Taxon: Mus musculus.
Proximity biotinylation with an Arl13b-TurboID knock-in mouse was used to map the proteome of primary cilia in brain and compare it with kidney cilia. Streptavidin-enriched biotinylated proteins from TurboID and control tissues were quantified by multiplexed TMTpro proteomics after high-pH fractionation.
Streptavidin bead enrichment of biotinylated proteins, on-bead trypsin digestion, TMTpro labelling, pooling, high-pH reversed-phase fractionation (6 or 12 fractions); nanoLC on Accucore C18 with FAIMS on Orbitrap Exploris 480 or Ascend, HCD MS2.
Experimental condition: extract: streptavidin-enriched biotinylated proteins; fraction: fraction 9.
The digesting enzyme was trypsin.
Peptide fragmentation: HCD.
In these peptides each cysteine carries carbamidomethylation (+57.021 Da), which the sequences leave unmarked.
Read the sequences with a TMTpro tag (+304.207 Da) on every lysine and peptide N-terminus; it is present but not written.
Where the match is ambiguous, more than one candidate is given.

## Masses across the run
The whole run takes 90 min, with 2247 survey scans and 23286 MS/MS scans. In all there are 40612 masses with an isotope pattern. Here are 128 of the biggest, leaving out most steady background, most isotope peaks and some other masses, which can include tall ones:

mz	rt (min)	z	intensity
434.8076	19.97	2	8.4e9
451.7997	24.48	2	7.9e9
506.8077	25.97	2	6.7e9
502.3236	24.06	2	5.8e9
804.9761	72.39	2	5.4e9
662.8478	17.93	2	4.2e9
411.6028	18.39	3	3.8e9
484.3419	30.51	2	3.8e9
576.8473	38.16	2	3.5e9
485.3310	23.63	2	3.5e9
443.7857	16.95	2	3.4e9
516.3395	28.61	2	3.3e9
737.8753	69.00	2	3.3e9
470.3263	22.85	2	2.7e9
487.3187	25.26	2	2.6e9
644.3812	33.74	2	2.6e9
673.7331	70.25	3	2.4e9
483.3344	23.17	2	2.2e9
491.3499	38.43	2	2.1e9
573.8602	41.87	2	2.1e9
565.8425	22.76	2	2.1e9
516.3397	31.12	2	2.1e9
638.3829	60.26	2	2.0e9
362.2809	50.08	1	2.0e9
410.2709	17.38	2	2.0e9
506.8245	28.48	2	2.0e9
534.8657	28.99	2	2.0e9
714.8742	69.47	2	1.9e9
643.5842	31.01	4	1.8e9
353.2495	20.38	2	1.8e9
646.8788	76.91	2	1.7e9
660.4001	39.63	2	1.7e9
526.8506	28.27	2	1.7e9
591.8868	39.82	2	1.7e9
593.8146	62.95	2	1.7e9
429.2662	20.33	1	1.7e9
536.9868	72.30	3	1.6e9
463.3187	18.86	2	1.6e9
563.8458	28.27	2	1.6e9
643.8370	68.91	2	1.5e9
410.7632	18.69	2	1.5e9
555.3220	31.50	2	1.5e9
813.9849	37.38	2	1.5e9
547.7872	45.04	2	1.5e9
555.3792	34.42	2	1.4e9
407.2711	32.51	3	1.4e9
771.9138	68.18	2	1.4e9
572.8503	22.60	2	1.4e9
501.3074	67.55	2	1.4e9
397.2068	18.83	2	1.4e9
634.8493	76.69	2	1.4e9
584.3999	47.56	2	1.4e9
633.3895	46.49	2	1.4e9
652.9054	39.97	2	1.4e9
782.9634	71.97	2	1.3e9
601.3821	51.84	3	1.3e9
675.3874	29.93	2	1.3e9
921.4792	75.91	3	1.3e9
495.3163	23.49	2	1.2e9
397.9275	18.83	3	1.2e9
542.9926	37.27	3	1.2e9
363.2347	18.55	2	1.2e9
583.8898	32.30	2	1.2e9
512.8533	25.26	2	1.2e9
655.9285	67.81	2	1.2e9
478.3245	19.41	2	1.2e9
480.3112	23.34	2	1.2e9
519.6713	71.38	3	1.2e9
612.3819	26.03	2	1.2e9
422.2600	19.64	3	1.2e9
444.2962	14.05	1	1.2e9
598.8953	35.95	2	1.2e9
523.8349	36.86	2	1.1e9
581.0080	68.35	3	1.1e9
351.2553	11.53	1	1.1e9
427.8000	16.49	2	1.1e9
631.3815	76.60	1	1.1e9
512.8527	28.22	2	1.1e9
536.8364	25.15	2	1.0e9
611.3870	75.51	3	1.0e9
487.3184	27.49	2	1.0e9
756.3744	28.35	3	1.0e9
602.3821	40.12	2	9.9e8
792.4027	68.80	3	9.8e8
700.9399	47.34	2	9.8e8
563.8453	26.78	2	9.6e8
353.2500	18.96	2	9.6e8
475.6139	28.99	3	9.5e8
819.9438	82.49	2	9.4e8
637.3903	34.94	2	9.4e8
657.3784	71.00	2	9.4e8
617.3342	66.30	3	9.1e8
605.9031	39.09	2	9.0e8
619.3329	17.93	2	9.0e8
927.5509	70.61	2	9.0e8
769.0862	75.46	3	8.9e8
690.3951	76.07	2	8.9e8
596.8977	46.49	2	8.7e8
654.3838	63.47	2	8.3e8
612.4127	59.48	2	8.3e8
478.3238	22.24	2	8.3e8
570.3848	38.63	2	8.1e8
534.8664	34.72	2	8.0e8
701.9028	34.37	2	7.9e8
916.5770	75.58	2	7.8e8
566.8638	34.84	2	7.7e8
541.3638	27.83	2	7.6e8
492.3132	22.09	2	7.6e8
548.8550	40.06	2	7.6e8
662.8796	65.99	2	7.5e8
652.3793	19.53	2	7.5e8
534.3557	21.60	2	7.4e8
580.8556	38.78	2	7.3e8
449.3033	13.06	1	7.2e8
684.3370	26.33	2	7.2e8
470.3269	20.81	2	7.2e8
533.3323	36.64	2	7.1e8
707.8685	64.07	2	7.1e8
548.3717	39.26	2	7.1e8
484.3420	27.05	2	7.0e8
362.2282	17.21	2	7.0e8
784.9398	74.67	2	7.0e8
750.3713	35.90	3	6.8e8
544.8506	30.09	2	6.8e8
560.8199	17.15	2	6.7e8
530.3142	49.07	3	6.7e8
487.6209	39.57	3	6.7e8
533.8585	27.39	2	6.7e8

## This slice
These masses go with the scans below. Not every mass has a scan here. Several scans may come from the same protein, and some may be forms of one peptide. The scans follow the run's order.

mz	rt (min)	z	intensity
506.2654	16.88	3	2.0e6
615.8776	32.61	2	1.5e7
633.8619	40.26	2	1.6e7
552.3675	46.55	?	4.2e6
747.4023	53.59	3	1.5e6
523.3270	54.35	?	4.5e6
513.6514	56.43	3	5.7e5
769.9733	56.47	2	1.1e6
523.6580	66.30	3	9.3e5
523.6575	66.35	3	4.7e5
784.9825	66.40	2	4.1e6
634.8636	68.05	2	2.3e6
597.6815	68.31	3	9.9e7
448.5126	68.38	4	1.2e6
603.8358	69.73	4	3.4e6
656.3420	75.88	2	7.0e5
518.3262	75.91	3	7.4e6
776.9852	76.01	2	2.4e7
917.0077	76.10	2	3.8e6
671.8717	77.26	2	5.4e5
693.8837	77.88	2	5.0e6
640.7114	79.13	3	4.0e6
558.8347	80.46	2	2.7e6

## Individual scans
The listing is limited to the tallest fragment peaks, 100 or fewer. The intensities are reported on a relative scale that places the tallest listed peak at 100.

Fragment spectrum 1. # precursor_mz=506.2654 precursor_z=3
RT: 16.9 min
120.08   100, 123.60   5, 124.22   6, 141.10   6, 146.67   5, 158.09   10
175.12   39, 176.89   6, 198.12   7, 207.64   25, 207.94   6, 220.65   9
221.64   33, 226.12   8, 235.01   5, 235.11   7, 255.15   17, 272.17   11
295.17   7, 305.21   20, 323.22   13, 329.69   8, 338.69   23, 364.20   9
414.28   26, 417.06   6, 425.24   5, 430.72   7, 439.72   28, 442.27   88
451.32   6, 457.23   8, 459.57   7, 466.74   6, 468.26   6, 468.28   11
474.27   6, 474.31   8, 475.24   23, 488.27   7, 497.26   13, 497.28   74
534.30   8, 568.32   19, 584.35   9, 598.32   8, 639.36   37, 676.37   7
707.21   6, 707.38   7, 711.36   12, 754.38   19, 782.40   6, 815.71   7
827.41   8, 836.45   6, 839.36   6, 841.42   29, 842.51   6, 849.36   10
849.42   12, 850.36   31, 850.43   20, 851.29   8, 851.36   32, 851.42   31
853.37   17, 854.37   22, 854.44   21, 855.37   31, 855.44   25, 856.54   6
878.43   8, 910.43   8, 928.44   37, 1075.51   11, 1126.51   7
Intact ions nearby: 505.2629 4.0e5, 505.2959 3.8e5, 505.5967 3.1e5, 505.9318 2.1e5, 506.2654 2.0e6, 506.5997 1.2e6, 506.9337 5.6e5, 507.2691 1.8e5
Suggested sequence: HFSSDAAPQPR (99%)
From: E3 ubiquitin-protein ligase UBR4 (Ubr4, A2AN08)
Interpreted peaks:
  120.08 immonium F
  158.09 y1-NH3+
  175.12 y1+
  198.12 internal PQ-CO
  221.64 b1++
  226.12 internal PQ
  235.11 internal FS
  255.15 y2-NH3+
  272.17 y2+
  295.17 b2++
  305.21 cleaved tag
  329.69 b3-H2O++
  338.69 b3++
  414.28 a1+
  430.72 b5-H2O++
  439.72 b5++
  442.27 b1+
  475.24 b6++
  497.28 y4+
  568.32 y5+
  639.36 y6+
  676.37 b3+
  754.38 y7+
  841.42 y8+
  878.43 b5+
  910.43 y9-H2O+
  928.44 y9+
  1075.51 y10+

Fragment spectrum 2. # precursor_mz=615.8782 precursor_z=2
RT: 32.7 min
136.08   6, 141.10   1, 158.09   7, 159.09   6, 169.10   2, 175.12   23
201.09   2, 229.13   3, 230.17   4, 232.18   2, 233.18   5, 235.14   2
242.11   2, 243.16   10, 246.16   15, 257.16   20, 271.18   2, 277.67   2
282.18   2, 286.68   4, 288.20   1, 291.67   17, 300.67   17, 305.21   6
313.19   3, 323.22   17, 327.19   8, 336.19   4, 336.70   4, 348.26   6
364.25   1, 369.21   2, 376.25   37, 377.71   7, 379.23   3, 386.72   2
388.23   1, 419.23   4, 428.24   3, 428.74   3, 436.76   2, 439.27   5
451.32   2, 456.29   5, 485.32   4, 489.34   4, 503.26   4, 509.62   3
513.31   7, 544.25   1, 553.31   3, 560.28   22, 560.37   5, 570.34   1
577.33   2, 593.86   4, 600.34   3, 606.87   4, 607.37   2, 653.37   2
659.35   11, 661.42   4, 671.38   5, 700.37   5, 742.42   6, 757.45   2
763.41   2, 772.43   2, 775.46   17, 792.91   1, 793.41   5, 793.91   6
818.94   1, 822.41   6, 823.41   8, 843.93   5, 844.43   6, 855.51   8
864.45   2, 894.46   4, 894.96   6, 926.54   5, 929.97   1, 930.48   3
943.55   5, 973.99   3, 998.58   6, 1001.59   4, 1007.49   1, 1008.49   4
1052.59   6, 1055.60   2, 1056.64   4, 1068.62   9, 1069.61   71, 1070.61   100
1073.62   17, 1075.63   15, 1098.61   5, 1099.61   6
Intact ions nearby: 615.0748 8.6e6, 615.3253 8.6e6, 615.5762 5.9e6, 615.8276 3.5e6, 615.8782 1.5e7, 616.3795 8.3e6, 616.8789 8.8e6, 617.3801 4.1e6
Suggested sequence: ALATNPALR (99%)
From: E3 ubiquitin-protein ligase UBR4 (Ubr4, A2AN08)
Interpreted peaks:
  158.09 y1-NH3+
  175.12 y1+
  271.18 y2-NH3+
  282.18 internal PAL
  288.20 y2+
  305.21 cleaved tag
  327.19 y6-H2O++
  336.19 y6++
  348.26 a1+
  376.25 b1+
  439.27 y4-NH3+
  456.29 y4+
  489.34 b2+
  553.31 y5-NH3+
  560.37 b3+
  570.34 y5+
  606.87 parent-H2O++
  607.37 parent-NH3++
  653.37 y6-H2O+
  661.42 b4+
  671.38 y6+
  742.42 y7+
  757.45 b5-H2O+
  775.46 b5+
  855.51 y8+
  943.55 b7+
  1056.64 b8+

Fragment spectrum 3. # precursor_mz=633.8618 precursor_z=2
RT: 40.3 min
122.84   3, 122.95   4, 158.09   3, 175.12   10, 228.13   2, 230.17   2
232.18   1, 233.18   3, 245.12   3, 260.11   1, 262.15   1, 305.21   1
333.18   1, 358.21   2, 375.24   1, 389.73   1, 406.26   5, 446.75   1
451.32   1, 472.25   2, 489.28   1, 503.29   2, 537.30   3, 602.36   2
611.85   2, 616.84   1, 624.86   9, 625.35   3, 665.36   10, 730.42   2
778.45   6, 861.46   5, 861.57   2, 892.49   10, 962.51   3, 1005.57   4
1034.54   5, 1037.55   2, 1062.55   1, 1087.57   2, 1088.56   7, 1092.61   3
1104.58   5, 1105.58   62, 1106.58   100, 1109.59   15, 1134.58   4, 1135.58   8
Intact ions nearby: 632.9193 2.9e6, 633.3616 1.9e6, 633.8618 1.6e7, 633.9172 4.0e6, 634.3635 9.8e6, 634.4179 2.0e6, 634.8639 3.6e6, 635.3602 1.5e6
Suggested sequence: TMQLNLSR (99%)
From: E3 ubiquitin-protein ligase UBR4 (Ubr4, A2AN08)
Interpreted peaks:
  158.09 y1-NH3+
  175.12 y1+
  245.12 y2-NH3+
  262.15 y2+
  305.21 cleaved tag
  358.21 y3-NH3+
  375.24 y3+
  406.26 b1+
  472.25 y4-NH3+
  489.28 y4+
  537.30 b2+
  602.36 y5+
  624.86 parent-H2O++
  625.35 parent-NH3++
  665.36 b3+
  730.42 y6+
  778.45 b4+
  861.46 y7+
  892.49 b5+
  1005.57 b6+
  1092.61 b7+

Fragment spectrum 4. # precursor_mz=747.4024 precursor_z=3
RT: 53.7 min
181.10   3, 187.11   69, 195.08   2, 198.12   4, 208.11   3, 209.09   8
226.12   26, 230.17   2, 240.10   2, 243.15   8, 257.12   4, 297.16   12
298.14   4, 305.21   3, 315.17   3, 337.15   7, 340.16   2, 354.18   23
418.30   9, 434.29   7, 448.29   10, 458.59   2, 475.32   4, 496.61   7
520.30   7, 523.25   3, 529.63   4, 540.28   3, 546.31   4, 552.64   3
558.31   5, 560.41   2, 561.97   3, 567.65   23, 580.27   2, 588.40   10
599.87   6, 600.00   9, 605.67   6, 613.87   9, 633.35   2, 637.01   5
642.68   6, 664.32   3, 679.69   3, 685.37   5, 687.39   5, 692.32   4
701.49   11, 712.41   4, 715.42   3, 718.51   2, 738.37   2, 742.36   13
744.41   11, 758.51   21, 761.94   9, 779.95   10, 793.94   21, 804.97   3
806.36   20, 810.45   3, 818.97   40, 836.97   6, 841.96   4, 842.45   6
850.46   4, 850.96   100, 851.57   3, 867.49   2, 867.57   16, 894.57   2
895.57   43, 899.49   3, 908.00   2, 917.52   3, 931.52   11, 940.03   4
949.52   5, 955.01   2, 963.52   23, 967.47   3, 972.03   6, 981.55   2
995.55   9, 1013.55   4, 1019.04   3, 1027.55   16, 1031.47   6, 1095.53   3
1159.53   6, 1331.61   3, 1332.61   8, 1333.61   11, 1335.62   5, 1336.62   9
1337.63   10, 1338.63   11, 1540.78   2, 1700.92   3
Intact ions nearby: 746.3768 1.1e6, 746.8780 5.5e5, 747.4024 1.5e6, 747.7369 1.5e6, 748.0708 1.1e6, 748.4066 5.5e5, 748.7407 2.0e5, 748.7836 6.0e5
Suggested sequence: IGLLGHPPHM(+15.99)NVNPQQPA (99%)
From: Inositol 1,4,5-trisphosphate-gated calcium channel ITPR1 (Itpr1, P11881)
Interpreted peaks:
  187.11 y2+
  198.12 internal PQ-CO
  226.12 internal PQ
  257.12 internal QQ
  297.16 y3-H2O+
  298.14 y3-NH3+
  305.21 cleaved tag
  315.17 y3+
  340.16 internal NPQ
  354.18 internal PQQ
  418.30 b1+
  448.29 b6++
  475.32 b2+
  523.25 y5-NH3+
  540.28 y5+
  560.41 a3+
  588.40 b3+
  613.87 b9++
  687.39 b10++
  692.32 internal PPHM(+15.99)NV
  701.49 b4+
  744.41 b11++
  758.51 b5+
  793.94 b12++
  841.96 b13-H2O++
  842.45 b13-NH3++
  850.96 b13++
  867.57 a6+
  895.57 b6+
  899.49 b14++
  955.01 b15-NH3++
  963.52 b15++
  1019.04 b16-NH3++
  1027.55 b16++
  1700.92 b13+

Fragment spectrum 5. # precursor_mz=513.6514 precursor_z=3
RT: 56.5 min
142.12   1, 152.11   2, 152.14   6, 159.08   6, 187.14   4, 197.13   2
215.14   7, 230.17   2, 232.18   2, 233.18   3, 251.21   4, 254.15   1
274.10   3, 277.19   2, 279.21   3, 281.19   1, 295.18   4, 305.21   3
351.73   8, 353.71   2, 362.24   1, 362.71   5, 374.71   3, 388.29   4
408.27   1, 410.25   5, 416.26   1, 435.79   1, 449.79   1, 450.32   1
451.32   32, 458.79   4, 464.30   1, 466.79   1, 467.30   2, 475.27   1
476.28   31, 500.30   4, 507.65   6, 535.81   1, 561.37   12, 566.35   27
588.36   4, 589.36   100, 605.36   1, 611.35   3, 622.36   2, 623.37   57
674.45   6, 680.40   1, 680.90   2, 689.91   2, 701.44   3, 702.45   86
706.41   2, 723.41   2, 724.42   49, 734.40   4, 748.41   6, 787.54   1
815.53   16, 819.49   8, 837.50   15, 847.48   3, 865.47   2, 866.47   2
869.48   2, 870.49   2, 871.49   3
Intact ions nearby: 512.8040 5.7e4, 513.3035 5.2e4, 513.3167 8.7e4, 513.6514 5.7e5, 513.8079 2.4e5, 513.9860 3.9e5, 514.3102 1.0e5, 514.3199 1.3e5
Suggested sequence: GNLLLTGDK (99%)
From: E3 ubiquitin-protein ligase UBR4 (Ubr4, A2AN08)
Interpreted peaks:
  159.08 internal TG
  187.14 internal LT-CO
  197.13 internal LT-H2O
  215.14 internal LT
  274.10 internal TGD
  305.21 cleaved tag
  353.71 y4-H2O++
  362.24 b1+
  362.71 y4++
  410.25 y5-H2O++
  451.32 y1+
  466.79 y6-H2O++
  476.28 b2+
  507.65 parent-H2O+++
  561.37 a3+
  566.35 y2+
  589.36 b3+
  605.36 y3-H2O+
  623.37 y3+
  674.45 a4+
  702.45 b4+
  706.41 y4-H2O+
  724.42 y4+
  787.54 a5+
  815.53 b5+
  819.49 y5-H2O+
  837.50 y5+

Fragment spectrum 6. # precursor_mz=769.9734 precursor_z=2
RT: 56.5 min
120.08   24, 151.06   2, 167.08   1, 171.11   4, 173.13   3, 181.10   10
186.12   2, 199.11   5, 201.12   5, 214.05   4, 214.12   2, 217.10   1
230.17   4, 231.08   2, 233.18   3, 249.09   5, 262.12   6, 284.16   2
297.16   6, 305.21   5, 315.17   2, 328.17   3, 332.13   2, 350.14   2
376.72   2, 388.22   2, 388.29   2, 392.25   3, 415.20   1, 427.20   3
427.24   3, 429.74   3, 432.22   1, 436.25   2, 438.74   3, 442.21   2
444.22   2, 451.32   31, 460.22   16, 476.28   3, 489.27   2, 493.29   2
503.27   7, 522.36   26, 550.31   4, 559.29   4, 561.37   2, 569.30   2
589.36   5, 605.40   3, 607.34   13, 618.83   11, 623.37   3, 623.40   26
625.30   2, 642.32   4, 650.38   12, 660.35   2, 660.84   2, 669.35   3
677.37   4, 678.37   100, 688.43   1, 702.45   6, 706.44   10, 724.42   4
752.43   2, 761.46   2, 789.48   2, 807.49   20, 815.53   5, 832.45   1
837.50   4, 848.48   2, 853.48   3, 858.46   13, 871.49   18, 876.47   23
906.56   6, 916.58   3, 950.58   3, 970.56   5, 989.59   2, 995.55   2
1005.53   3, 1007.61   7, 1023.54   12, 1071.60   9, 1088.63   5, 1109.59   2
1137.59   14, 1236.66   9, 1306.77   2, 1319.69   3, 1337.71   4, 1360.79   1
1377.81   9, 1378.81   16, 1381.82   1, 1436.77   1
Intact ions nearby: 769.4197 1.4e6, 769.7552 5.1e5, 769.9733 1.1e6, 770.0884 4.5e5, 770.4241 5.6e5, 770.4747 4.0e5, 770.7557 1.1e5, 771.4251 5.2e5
Same neutral mass as scan 5, at another charge and at about the same time. Shared peaks include that scan's b2+, b3+, b4+, b5+, y1+, y3+, y4+ and y5+.
Suggested sequence: GNLLLTGDK (90%)
From: E3 ubiquitin-protein ligase UBR4 (Ubr4, A2AN08)
Interpreted peaks:
  305.21 cleaved tag
  451.32 y1+
  476.28 b2+
  561.37 a3+
  589.36 b3+
  623.37 y3+
  702.45 b4+
  724.42 y4+
  761.46 parent-NH3++
  815.53 b5+
  837.50 y5+
  916.58 b6+
  950.58 y6+
  1071.60 b8-NH3+
  1088.63 b8+

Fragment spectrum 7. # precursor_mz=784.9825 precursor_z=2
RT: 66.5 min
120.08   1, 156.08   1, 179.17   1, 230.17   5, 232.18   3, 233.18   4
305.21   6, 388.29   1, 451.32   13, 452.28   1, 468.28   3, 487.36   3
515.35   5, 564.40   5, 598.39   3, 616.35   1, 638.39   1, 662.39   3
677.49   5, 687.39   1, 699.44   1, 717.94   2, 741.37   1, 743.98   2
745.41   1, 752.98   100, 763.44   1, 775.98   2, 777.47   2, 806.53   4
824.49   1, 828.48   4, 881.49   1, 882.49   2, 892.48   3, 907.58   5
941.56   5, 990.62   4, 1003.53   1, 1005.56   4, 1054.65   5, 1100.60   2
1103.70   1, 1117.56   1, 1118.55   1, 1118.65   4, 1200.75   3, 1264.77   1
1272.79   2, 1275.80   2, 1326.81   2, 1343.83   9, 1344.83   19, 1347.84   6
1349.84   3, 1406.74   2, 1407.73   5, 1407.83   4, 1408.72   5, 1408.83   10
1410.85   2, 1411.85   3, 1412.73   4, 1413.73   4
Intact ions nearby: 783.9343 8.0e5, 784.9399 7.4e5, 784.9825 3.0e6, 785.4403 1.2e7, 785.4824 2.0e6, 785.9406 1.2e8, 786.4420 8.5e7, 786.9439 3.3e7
Suggested sequence: PLM(+15.99)TELLK (99%)
From: Transportin-1 (Tnpo1, Q8BFY9) (or a close relative)
Interpreted peaks:
  305.21 cleaved tag
  451.32 y1+
  487.36 a2+
  515.35 b2+
  564.40 y2+
  598.39 b3-CH4SO+
  662.39 b3+
  677.49 y3+
  699.44 b4-CH4SO+
  752.98 parent-CH4SO++
  763.44 b4+
  775.98 parent-H2O++
  806.53 y4+
  828.48 b5-CH4SO+
  892.48 b5+
  907.58 y5+
  941.56 b6-CH4SO+
  990.62 y6-CH4SO+
  1005.56 b6+
  1054.65 b7-CH4SO+
  1103.70 y7-CH4SO+
  1118.65 b7+

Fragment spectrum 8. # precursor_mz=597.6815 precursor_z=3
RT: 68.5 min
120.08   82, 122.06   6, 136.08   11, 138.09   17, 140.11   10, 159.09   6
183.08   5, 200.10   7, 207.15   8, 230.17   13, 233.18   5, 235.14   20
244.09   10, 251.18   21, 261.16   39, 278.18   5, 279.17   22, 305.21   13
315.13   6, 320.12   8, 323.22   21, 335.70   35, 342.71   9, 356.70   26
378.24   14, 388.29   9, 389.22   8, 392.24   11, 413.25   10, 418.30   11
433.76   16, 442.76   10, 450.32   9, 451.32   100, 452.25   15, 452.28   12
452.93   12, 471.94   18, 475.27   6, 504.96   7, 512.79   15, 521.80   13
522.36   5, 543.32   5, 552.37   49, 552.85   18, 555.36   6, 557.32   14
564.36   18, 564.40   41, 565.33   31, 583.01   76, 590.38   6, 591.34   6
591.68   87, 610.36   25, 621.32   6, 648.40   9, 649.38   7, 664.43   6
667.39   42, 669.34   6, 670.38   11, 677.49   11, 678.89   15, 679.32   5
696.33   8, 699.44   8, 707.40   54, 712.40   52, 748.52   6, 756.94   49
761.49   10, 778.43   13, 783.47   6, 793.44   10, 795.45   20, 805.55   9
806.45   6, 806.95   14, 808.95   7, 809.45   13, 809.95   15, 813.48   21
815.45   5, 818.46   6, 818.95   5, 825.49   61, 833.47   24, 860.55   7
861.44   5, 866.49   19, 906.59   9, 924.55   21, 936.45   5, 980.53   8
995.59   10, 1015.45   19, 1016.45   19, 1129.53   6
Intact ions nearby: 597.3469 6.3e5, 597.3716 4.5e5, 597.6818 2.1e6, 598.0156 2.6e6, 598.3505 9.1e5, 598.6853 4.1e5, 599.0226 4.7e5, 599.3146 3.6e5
Suggested sequence: M(+15.99)LFLVAQDTK at M+1 (90%)
From: Immunity-related GTPase family M protein 1 (Irgm1, Q60766)
Interpreted peaks:
  120.08 immonium F
  305.21 cleaved tag
  315.13 internal AQD
  389.22 y4-H2O++
  451.32 y1+
  452.25 b1+
  552.37 y2+
  565.33 b2+
  591.34 parent-H2O+++
  591.68 parent-NH3+++
  648.40 b3-CH4SO+
  649.38 y3-H2O+
  667.39 y3+
  712.40 b3+
  761.49 b4-CH4SO+
  778.43 y4-NH3+
  795.45 y4+
  825.49 b4+
  860.55 b5-CH4SO+
  866.49 y5+
  924.55 b5+
  995.59 b6+

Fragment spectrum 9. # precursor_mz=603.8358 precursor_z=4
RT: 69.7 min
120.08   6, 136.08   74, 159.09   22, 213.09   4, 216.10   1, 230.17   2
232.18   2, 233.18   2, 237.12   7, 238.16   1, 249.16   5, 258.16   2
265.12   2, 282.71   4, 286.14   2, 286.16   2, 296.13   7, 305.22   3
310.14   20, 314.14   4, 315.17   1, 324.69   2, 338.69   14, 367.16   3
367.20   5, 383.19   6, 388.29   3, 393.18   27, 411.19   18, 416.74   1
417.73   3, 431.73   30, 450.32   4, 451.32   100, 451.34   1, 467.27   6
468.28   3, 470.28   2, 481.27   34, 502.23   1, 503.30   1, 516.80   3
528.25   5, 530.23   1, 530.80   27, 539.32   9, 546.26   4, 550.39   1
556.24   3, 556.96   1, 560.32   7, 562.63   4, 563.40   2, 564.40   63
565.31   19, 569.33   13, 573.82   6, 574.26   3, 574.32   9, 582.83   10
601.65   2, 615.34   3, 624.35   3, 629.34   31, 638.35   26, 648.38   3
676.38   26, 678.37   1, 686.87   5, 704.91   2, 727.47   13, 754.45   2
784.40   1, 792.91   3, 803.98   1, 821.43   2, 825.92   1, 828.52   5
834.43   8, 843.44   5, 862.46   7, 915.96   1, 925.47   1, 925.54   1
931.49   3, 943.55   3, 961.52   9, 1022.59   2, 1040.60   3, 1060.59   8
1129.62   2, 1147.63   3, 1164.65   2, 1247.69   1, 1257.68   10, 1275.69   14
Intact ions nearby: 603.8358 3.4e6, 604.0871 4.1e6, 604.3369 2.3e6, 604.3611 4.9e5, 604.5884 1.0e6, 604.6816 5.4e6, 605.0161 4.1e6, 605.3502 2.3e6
Suggested sequence: YAHWVVSQPPDTYLK (99%)
From: Transportin-1 (Tnpo1, Q8BFY9)
Interpreted peaks:
  136.08 immonium Y
  159.09 immonium W
  213.09 internal PD
  216.10 internal SQ
  237.12 internal TY-CO
  258.16 internal WV-CO
  265.12 internal TY
  282.71 y2++
  286.16 internal WV
  296.13 internal PDT-H2O
  305.22 cleaved tag
  310.14 internal PPD
  314.14 internal PDT
  315.17 internal VSQ
  338.69 b3++
  411.19 internal PPDT
  431.73 b4++
  451.32 y1+
  468.28 b1+
  481.27 b5++
  530.80 b6++
  539.32 b2+
  560.32 y7-H2O++
  564.40 y2+
  565.31 b7-H2O++
  569.33 y7++
  574.26 internal PPDTY
  574.32 b7++
  624.35 y8-H2O++
  629.34 b8-H2O++
  638.35 b8++
  648.38 a3+
  676.38 b3+
  686.87 b9++
  727.47 y3+
  784.40 b11-NH3++
  792.91 b11++
  828.52 y4+
  834.43 b12-H2O++
  843.44 b12++
  862.46 b4+
  915.96 b13-H2O++
  925.54 y5-H2O+
  943.55 y5+
  961.52 b5+
  1022.59 y6-H2O+
  1040.60 y6+
  1060.59 b6+
  1129.62 b7-H2O+
  1147.63 b7+
  1247.69 y8-H2O+
  1257.68 b8-H2O+
  1275.69 b8+

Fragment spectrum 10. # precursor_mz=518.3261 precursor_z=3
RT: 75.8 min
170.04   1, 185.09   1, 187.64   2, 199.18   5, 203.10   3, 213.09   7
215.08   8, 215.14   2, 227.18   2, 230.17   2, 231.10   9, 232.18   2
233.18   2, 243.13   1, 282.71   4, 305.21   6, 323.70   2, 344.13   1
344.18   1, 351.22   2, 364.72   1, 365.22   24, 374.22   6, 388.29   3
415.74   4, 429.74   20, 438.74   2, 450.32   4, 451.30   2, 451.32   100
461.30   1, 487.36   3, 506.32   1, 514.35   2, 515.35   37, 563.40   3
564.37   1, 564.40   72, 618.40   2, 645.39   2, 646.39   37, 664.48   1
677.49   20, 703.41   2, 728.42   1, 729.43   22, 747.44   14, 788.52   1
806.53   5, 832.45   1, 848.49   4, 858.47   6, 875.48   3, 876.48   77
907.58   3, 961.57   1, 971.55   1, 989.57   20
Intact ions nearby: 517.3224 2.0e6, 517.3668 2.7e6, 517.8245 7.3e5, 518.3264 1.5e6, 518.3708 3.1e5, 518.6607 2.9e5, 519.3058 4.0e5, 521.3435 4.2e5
Compared with scan 7, this peptide measures about 15.99 Da lighter. Recurring here: that scan's b2+, y1+, y2+, y3+, y4+ and y5+. Shifted by that mass: scan 7's b3+ to 646.39, b4+ to 747.44, b5+ to 876.48, b6+ to 989.57.
Suggested sequence: PLMTELLK (99%)
From: Transportin-1 (Tnpo1, Q8BFY9) (or a close relative)
Interpreted peaks:
  199.18 internal LL-CO
  203.10 internal TE-CO
  213.09 internal TE-H2O
  215.14 internal EL-CO
  227.18 internal LL
  231.10 internal TE
  243.13 internal EL
  282.71 y2++
  305.21 cleaved tag
  344.18 internal TEL
  451.32 y1+
  487.36 a2+
  515.35 b2+
  564.40 y2+
  618.40 a3+
  646.39 b3+
  677.49 y3+
  729.43 b4-H2O+
  747.44 b4+
  788.52 y4-H2O+
  806.53 y4+
  848.49 a5+
  858.47 b5-H2O+
  876.48 b5+
  907.58 y5+
  961.57 a6+
  971.55 b6-H2O+
  989.57 b6+

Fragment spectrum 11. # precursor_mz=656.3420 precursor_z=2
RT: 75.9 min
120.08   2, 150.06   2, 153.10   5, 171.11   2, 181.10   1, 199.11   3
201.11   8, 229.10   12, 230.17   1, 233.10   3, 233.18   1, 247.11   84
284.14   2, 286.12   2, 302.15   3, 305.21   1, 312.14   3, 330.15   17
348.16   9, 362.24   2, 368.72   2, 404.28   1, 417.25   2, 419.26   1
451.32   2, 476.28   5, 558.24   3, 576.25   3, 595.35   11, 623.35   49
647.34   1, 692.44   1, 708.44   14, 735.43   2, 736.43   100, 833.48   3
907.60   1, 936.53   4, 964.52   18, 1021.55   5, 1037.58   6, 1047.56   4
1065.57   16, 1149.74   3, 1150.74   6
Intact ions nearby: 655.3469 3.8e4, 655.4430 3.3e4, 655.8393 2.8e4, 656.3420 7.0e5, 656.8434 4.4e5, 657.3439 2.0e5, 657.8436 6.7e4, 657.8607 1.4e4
Suggested sequence: GGGFLPMTPM (99%)
From: Inositol 1,4,5-trisphosphate-gated calcium channel ITPR1 (Itpr1, P11881)
Interpreted peaks:
  120.08 immonium F
  150.06 y1+
  171.11 internal TP-CO
  181.10 internal TP-H2O
  199.11 internal TP
  229.10 y2-H2O+
  233.10 internal MT
  247.11 y2+
  305.21 cleaved tag
  330.15 y3-H2O+
  348.16 y3+
  362.24 b1+
  419.26 b2+
  476.28 b3+
  558.24 y5-H2O+
  576.25 y5+
  595.35 a4+
  623.35 b4+
  647.34 parent-H2O++
  708.44 a5+
  736.43 b5+
  833.48 b6+
  936.53 a7+
  964.52 b7+
  1037.58 a8+
  1047.56 b8-H2O+
  1065.57 b8+

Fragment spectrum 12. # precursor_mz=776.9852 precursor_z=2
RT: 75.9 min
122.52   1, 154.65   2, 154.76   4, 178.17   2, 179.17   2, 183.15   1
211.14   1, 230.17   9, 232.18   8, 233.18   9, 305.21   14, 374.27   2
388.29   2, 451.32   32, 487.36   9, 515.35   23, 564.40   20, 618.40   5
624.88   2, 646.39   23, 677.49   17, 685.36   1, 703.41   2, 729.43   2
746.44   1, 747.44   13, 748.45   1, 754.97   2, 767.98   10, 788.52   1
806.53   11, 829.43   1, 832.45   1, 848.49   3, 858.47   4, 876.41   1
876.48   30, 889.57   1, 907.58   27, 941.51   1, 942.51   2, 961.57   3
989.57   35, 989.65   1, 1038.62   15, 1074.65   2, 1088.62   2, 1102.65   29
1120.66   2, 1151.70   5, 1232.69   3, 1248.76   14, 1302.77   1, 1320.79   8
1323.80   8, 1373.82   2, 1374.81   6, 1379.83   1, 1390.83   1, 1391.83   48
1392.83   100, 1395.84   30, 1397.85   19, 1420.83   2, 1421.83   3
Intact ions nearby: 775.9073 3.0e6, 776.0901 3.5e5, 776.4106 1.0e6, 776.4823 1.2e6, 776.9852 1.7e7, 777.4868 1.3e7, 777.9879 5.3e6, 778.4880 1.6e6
The same neutral mass as scan 10, at another charge and at about the same time. Shared peaks include that scan's b4+, b5+, b6+, y1+, y2+, y3+, y4+ and y5+.
Suggested sequence: PLMTELLK (99%)
From: Transportin-1 (Tnpo1, Q8BFY9) (or a close relative)
Interpreted peaks:
  305.21 cleaved tag
  374.27 a1+
  451.32 y1+
  487.36 a2+
  515.35 b2+
  564.40 y2+
  618.40 a3+
  646.39 b3+
  677.49 y3+
  729.43 b4-H2O+
  747.44 b4+
  767.98 parent-H2O++
  788.52 y4-H2O+
  806.53 y4+
  848.49 a5+
  858.47 b5-H2O+
  876.48 b5+
  889.57 y5-H2O+
  907.58 y5+
  961.57 a6+
  989.57 b6+
  1038.62 y6+
  1074.65 a7+
  1102.65 b7+
  1151.70 y7+

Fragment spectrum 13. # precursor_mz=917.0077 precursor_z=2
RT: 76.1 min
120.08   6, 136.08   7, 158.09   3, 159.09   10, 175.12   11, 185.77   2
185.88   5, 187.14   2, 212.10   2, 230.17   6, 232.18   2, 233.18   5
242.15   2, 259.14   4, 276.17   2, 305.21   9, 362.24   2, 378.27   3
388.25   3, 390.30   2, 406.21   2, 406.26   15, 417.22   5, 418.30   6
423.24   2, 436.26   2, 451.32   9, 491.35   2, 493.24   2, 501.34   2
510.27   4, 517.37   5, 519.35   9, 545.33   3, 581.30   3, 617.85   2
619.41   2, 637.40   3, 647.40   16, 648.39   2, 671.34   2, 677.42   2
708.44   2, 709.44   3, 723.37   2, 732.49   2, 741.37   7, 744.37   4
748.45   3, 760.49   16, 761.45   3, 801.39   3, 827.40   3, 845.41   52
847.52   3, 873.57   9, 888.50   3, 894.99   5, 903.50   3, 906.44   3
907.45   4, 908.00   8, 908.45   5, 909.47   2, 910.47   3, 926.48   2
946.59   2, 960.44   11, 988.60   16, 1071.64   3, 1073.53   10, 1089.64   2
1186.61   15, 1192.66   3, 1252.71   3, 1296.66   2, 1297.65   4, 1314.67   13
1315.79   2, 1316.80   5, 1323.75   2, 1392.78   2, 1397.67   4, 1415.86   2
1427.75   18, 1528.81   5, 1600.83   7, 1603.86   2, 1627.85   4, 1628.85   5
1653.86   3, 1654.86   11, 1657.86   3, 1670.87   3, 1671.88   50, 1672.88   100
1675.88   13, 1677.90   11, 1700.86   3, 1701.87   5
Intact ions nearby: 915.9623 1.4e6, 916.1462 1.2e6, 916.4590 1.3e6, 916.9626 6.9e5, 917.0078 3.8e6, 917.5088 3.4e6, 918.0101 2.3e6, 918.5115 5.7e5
Suggested sequence: TLQLIDTYASFTR (99%)
From: E3 ubiquitin-protein ligase UBR4 (Ubr4, A2AN08)
Interpreted peaks:
  120.08 immonium F
  136.08 immonium Y
  158.09 y1-NH3+
  175.12 y1+
  242.15 internal LQ
  259.14 y2-NH3+
  276.17 y2+
  305.21 cleaved tag
  378.27 a1+
  406.21 y3-NH3+
  406.26 b1+
  423.24 y3+
  491.35 a2+
  493.24 y4-NH3+
  501.34 b2-H2O+
  510.27 y4+
  519.35 b2+
  581.30 y5+
  619.41 a3+
  647.40 b3+
  732.49 a4+
  744.37 y6+
  760.49 b4+
  827.40 y7-H2O+
  845.41 y7+
  873.57 b5+
  908.00 parent-H2O++
  960.44 y8+
  988.60 b6+
  1071.64 b7-H2O+
  1073.53 y9+
  1089.64 b7+
  1186.61 y10+
  1252.71 b8+
  1296.66 y11-H2O+
  1297.65 y11-NH3+
  1314.67 y11+
  1323.75 b9+
  1392.78 b10-H2O+
  1427.75 y12+

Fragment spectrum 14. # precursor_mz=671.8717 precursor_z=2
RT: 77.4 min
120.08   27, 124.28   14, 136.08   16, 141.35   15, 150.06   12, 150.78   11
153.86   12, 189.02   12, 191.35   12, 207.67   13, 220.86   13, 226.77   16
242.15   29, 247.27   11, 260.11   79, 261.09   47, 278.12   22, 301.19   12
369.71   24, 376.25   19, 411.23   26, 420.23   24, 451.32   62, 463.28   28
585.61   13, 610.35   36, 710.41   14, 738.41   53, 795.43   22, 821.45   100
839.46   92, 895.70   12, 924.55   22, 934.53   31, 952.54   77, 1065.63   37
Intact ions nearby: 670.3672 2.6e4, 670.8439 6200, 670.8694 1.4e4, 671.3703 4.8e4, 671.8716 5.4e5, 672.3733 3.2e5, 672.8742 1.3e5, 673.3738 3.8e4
Suggested sequence: ASFQTLIQM (99%)
From: Inositol 1,4,5-trisphosphate-gated calcium channel ITPR1 (Itpr1, P11881)
Interpreted peaks:
  120.08 immonium F
  150.06 y1+
  242.15 internal IQ
  260.11 y2-H2O+
  261.09 y2-NH3+
  278.12 y2+
  376.25 b1+
  463.28 b2+
  610.35 b3+
  710.41 a4+
  738.41 b4+
  821.45 b5-H2O+
  839.46 b5+
  924.55 a6+
  934.53 b6-H2O+
  952.54 b6+
  1065.63 b7+

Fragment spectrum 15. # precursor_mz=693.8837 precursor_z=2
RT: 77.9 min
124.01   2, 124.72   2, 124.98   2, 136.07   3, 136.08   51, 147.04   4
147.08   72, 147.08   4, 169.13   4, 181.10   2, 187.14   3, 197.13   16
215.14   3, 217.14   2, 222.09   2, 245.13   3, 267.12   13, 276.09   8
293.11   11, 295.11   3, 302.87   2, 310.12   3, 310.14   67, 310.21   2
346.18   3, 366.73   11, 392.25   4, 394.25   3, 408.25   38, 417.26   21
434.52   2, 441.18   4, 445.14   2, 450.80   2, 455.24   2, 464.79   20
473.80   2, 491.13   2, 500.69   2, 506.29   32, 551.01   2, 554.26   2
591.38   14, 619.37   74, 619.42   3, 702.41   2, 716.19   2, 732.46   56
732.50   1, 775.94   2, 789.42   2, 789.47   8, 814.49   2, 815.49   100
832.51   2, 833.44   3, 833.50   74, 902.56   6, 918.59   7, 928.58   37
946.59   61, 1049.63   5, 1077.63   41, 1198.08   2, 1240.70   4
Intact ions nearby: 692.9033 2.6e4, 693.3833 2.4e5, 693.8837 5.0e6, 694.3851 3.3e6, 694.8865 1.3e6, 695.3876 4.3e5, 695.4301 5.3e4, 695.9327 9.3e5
Suggested sequence: SNILTLMYQ (99%)
From: Transportin-1 (Tnpo1, Q8BFY9)
Interpreted peaks:
  136.08 immonium Y
  147.08 y1+
  187.14 internal LT-CO
  197.13 internal LT-H2O
  215.14 internal LT
  217.14 internal LM-CO
  245.13 internal LM
  267.12 internal MY-CO
  293.11 y2-NH3+
  295.11 internal MY
  310.14 y2+
  346.18 internal TLM
  392.25 b1+
  441.18 y3+
  506.29 b2+
  554.26 y4+
  591.38 a3+
  619.37 b3+
  732.46 b4+
  815.49 b5-H2O+
  833.50 b5+
  918.59 a6+
  928.58 b6-H2O+
  946.59 b6+
  1049.63 a7+
  1077.63 b7+
  1240.70 b8+

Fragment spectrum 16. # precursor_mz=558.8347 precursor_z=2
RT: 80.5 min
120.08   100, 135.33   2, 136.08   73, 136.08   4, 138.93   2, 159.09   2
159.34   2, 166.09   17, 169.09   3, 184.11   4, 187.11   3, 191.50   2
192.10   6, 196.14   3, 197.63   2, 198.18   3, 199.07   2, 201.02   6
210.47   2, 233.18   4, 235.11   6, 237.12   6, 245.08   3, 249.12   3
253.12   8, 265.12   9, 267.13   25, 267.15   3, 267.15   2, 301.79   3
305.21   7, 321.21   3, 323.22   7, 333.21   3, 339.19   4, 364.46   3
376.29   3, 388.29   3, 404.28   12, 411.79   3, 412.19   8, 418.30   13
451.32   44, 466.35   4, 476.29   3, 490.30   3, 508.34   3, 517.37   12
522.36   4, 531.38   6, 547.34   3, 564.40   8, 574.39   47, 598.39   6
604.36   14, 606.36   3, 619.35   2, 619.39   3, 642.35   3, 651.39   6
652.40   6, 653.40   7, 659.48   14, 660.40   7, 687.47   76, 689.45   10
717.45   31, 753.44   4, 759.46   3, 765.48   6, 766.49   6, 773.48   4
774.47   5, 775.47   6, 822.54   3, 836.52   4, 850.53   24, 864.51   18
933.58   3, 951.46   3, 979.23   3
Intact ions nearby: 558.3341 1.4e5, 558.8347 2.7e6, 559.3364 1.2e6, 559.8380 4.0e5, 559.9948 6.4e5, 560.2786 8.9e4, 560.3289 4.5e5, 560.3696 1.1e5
Suggested sequence: VLGIYTF (98%)
From: E3 ubiquitin-protein ligase UBR4 (Ubr4, A2AN08)
Interpreted peaks:
  120.08 immonium F
  136.08 immonium Y
  166.09 y1+
  237.12 internal YT-CO
  249.12 y2-H2O+
  265.12 internal YT
  267.13 y2+
  305.21 cleaved tag
  376.29 a1+
  404.28 b1+
  412.19 y3-H2O+
  517.37 b2+
  574.39 b3+
  659.48 a4+
  687.47 b4+
  822.54 a5+
  850.53 b5+
  933.58 b6-H2O+

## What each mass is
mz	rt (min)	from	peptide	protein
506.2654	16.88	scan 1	HFSSDAAPQPR	Ubr4
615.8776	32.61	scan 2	ALATNPALR	Ubr4
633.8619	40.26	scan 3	TMQLNLSR	Ubr4
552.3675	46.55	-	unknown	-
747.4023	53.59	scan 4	IGLLGHPPHM(+15.99)NVNPQQPA	Itpr1
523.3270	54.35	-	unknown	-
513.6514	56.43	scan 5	GNLLLTGDK	Ubr4
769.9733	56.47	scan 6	GNLLLTGDK	Ubr4
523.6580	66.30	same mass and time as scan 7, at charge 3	PLM(+15.99)TELLK	Tnpo1 (or a close relative)
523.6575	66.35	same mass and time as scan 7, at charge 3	PLM(+15.99)TELLK	Tnpo1 (or a close relative)
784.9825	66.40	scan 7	PLM(+15.99)TELLK	Tnpo1 (or a close relative)
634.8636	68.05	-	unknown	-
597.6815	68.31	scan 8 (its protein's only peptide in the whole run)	M(+15.99)LFLVAQDTK at M+1	Irgm1 (rests on one peptide)
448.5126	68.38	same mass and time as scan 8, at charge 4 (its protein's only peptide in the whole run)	M(+15.99)LFLVAQDTK at M+1	Irgm1 (rests on one peptide)
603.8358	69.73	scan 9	YAHWVVSQPPDTYLK	Tnpo1
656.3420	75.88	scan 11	GGGFLPMTPM	Itpr1
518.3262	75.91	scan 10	PLMTELLK	Tnpo1 (or a close relative)
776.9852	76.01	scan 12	PLMTELLK	Tnpo1 (or a close relative)
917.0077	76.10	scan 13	TLQLIDTYASFTR	Ubr4
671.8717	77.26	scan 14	ASFQTLIQM	Itpr1
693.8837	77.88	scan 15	SNILTLMYQ	Tnpo1
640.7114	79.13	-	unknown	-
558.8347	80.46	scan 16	VLGIYTF	Ubr4

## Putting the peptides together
- Scans 1, 2, 3, 5, 6, 13 and 16: 6 peptides of E3 ubiquitin-protein ligase UBR4 (Ubr4, A2AN08). These scans cover residues 921-931, 1161-1173, 2372-2379, 3886-3894, 4580-4588 and 4849-4855 of its 5180 residues.
- Scans 4, 11 and 14: 3 peptides of Inositol 1,4,5-trisphosphate-gated calcium channel ITPR1 (Itpr1, P11881). These scans cover residues 938-947, 1349-1357 and 2732-2749 of its 2749 residues.
- Scans 7, 9, 10, 12 and 15: 3 peptides of Transportin-1 (Tnpo1, Q8BFY9). These scans cover residues 473-495 and 674-682 of its 898 residues. 1 of the peptides could also come from a close relative.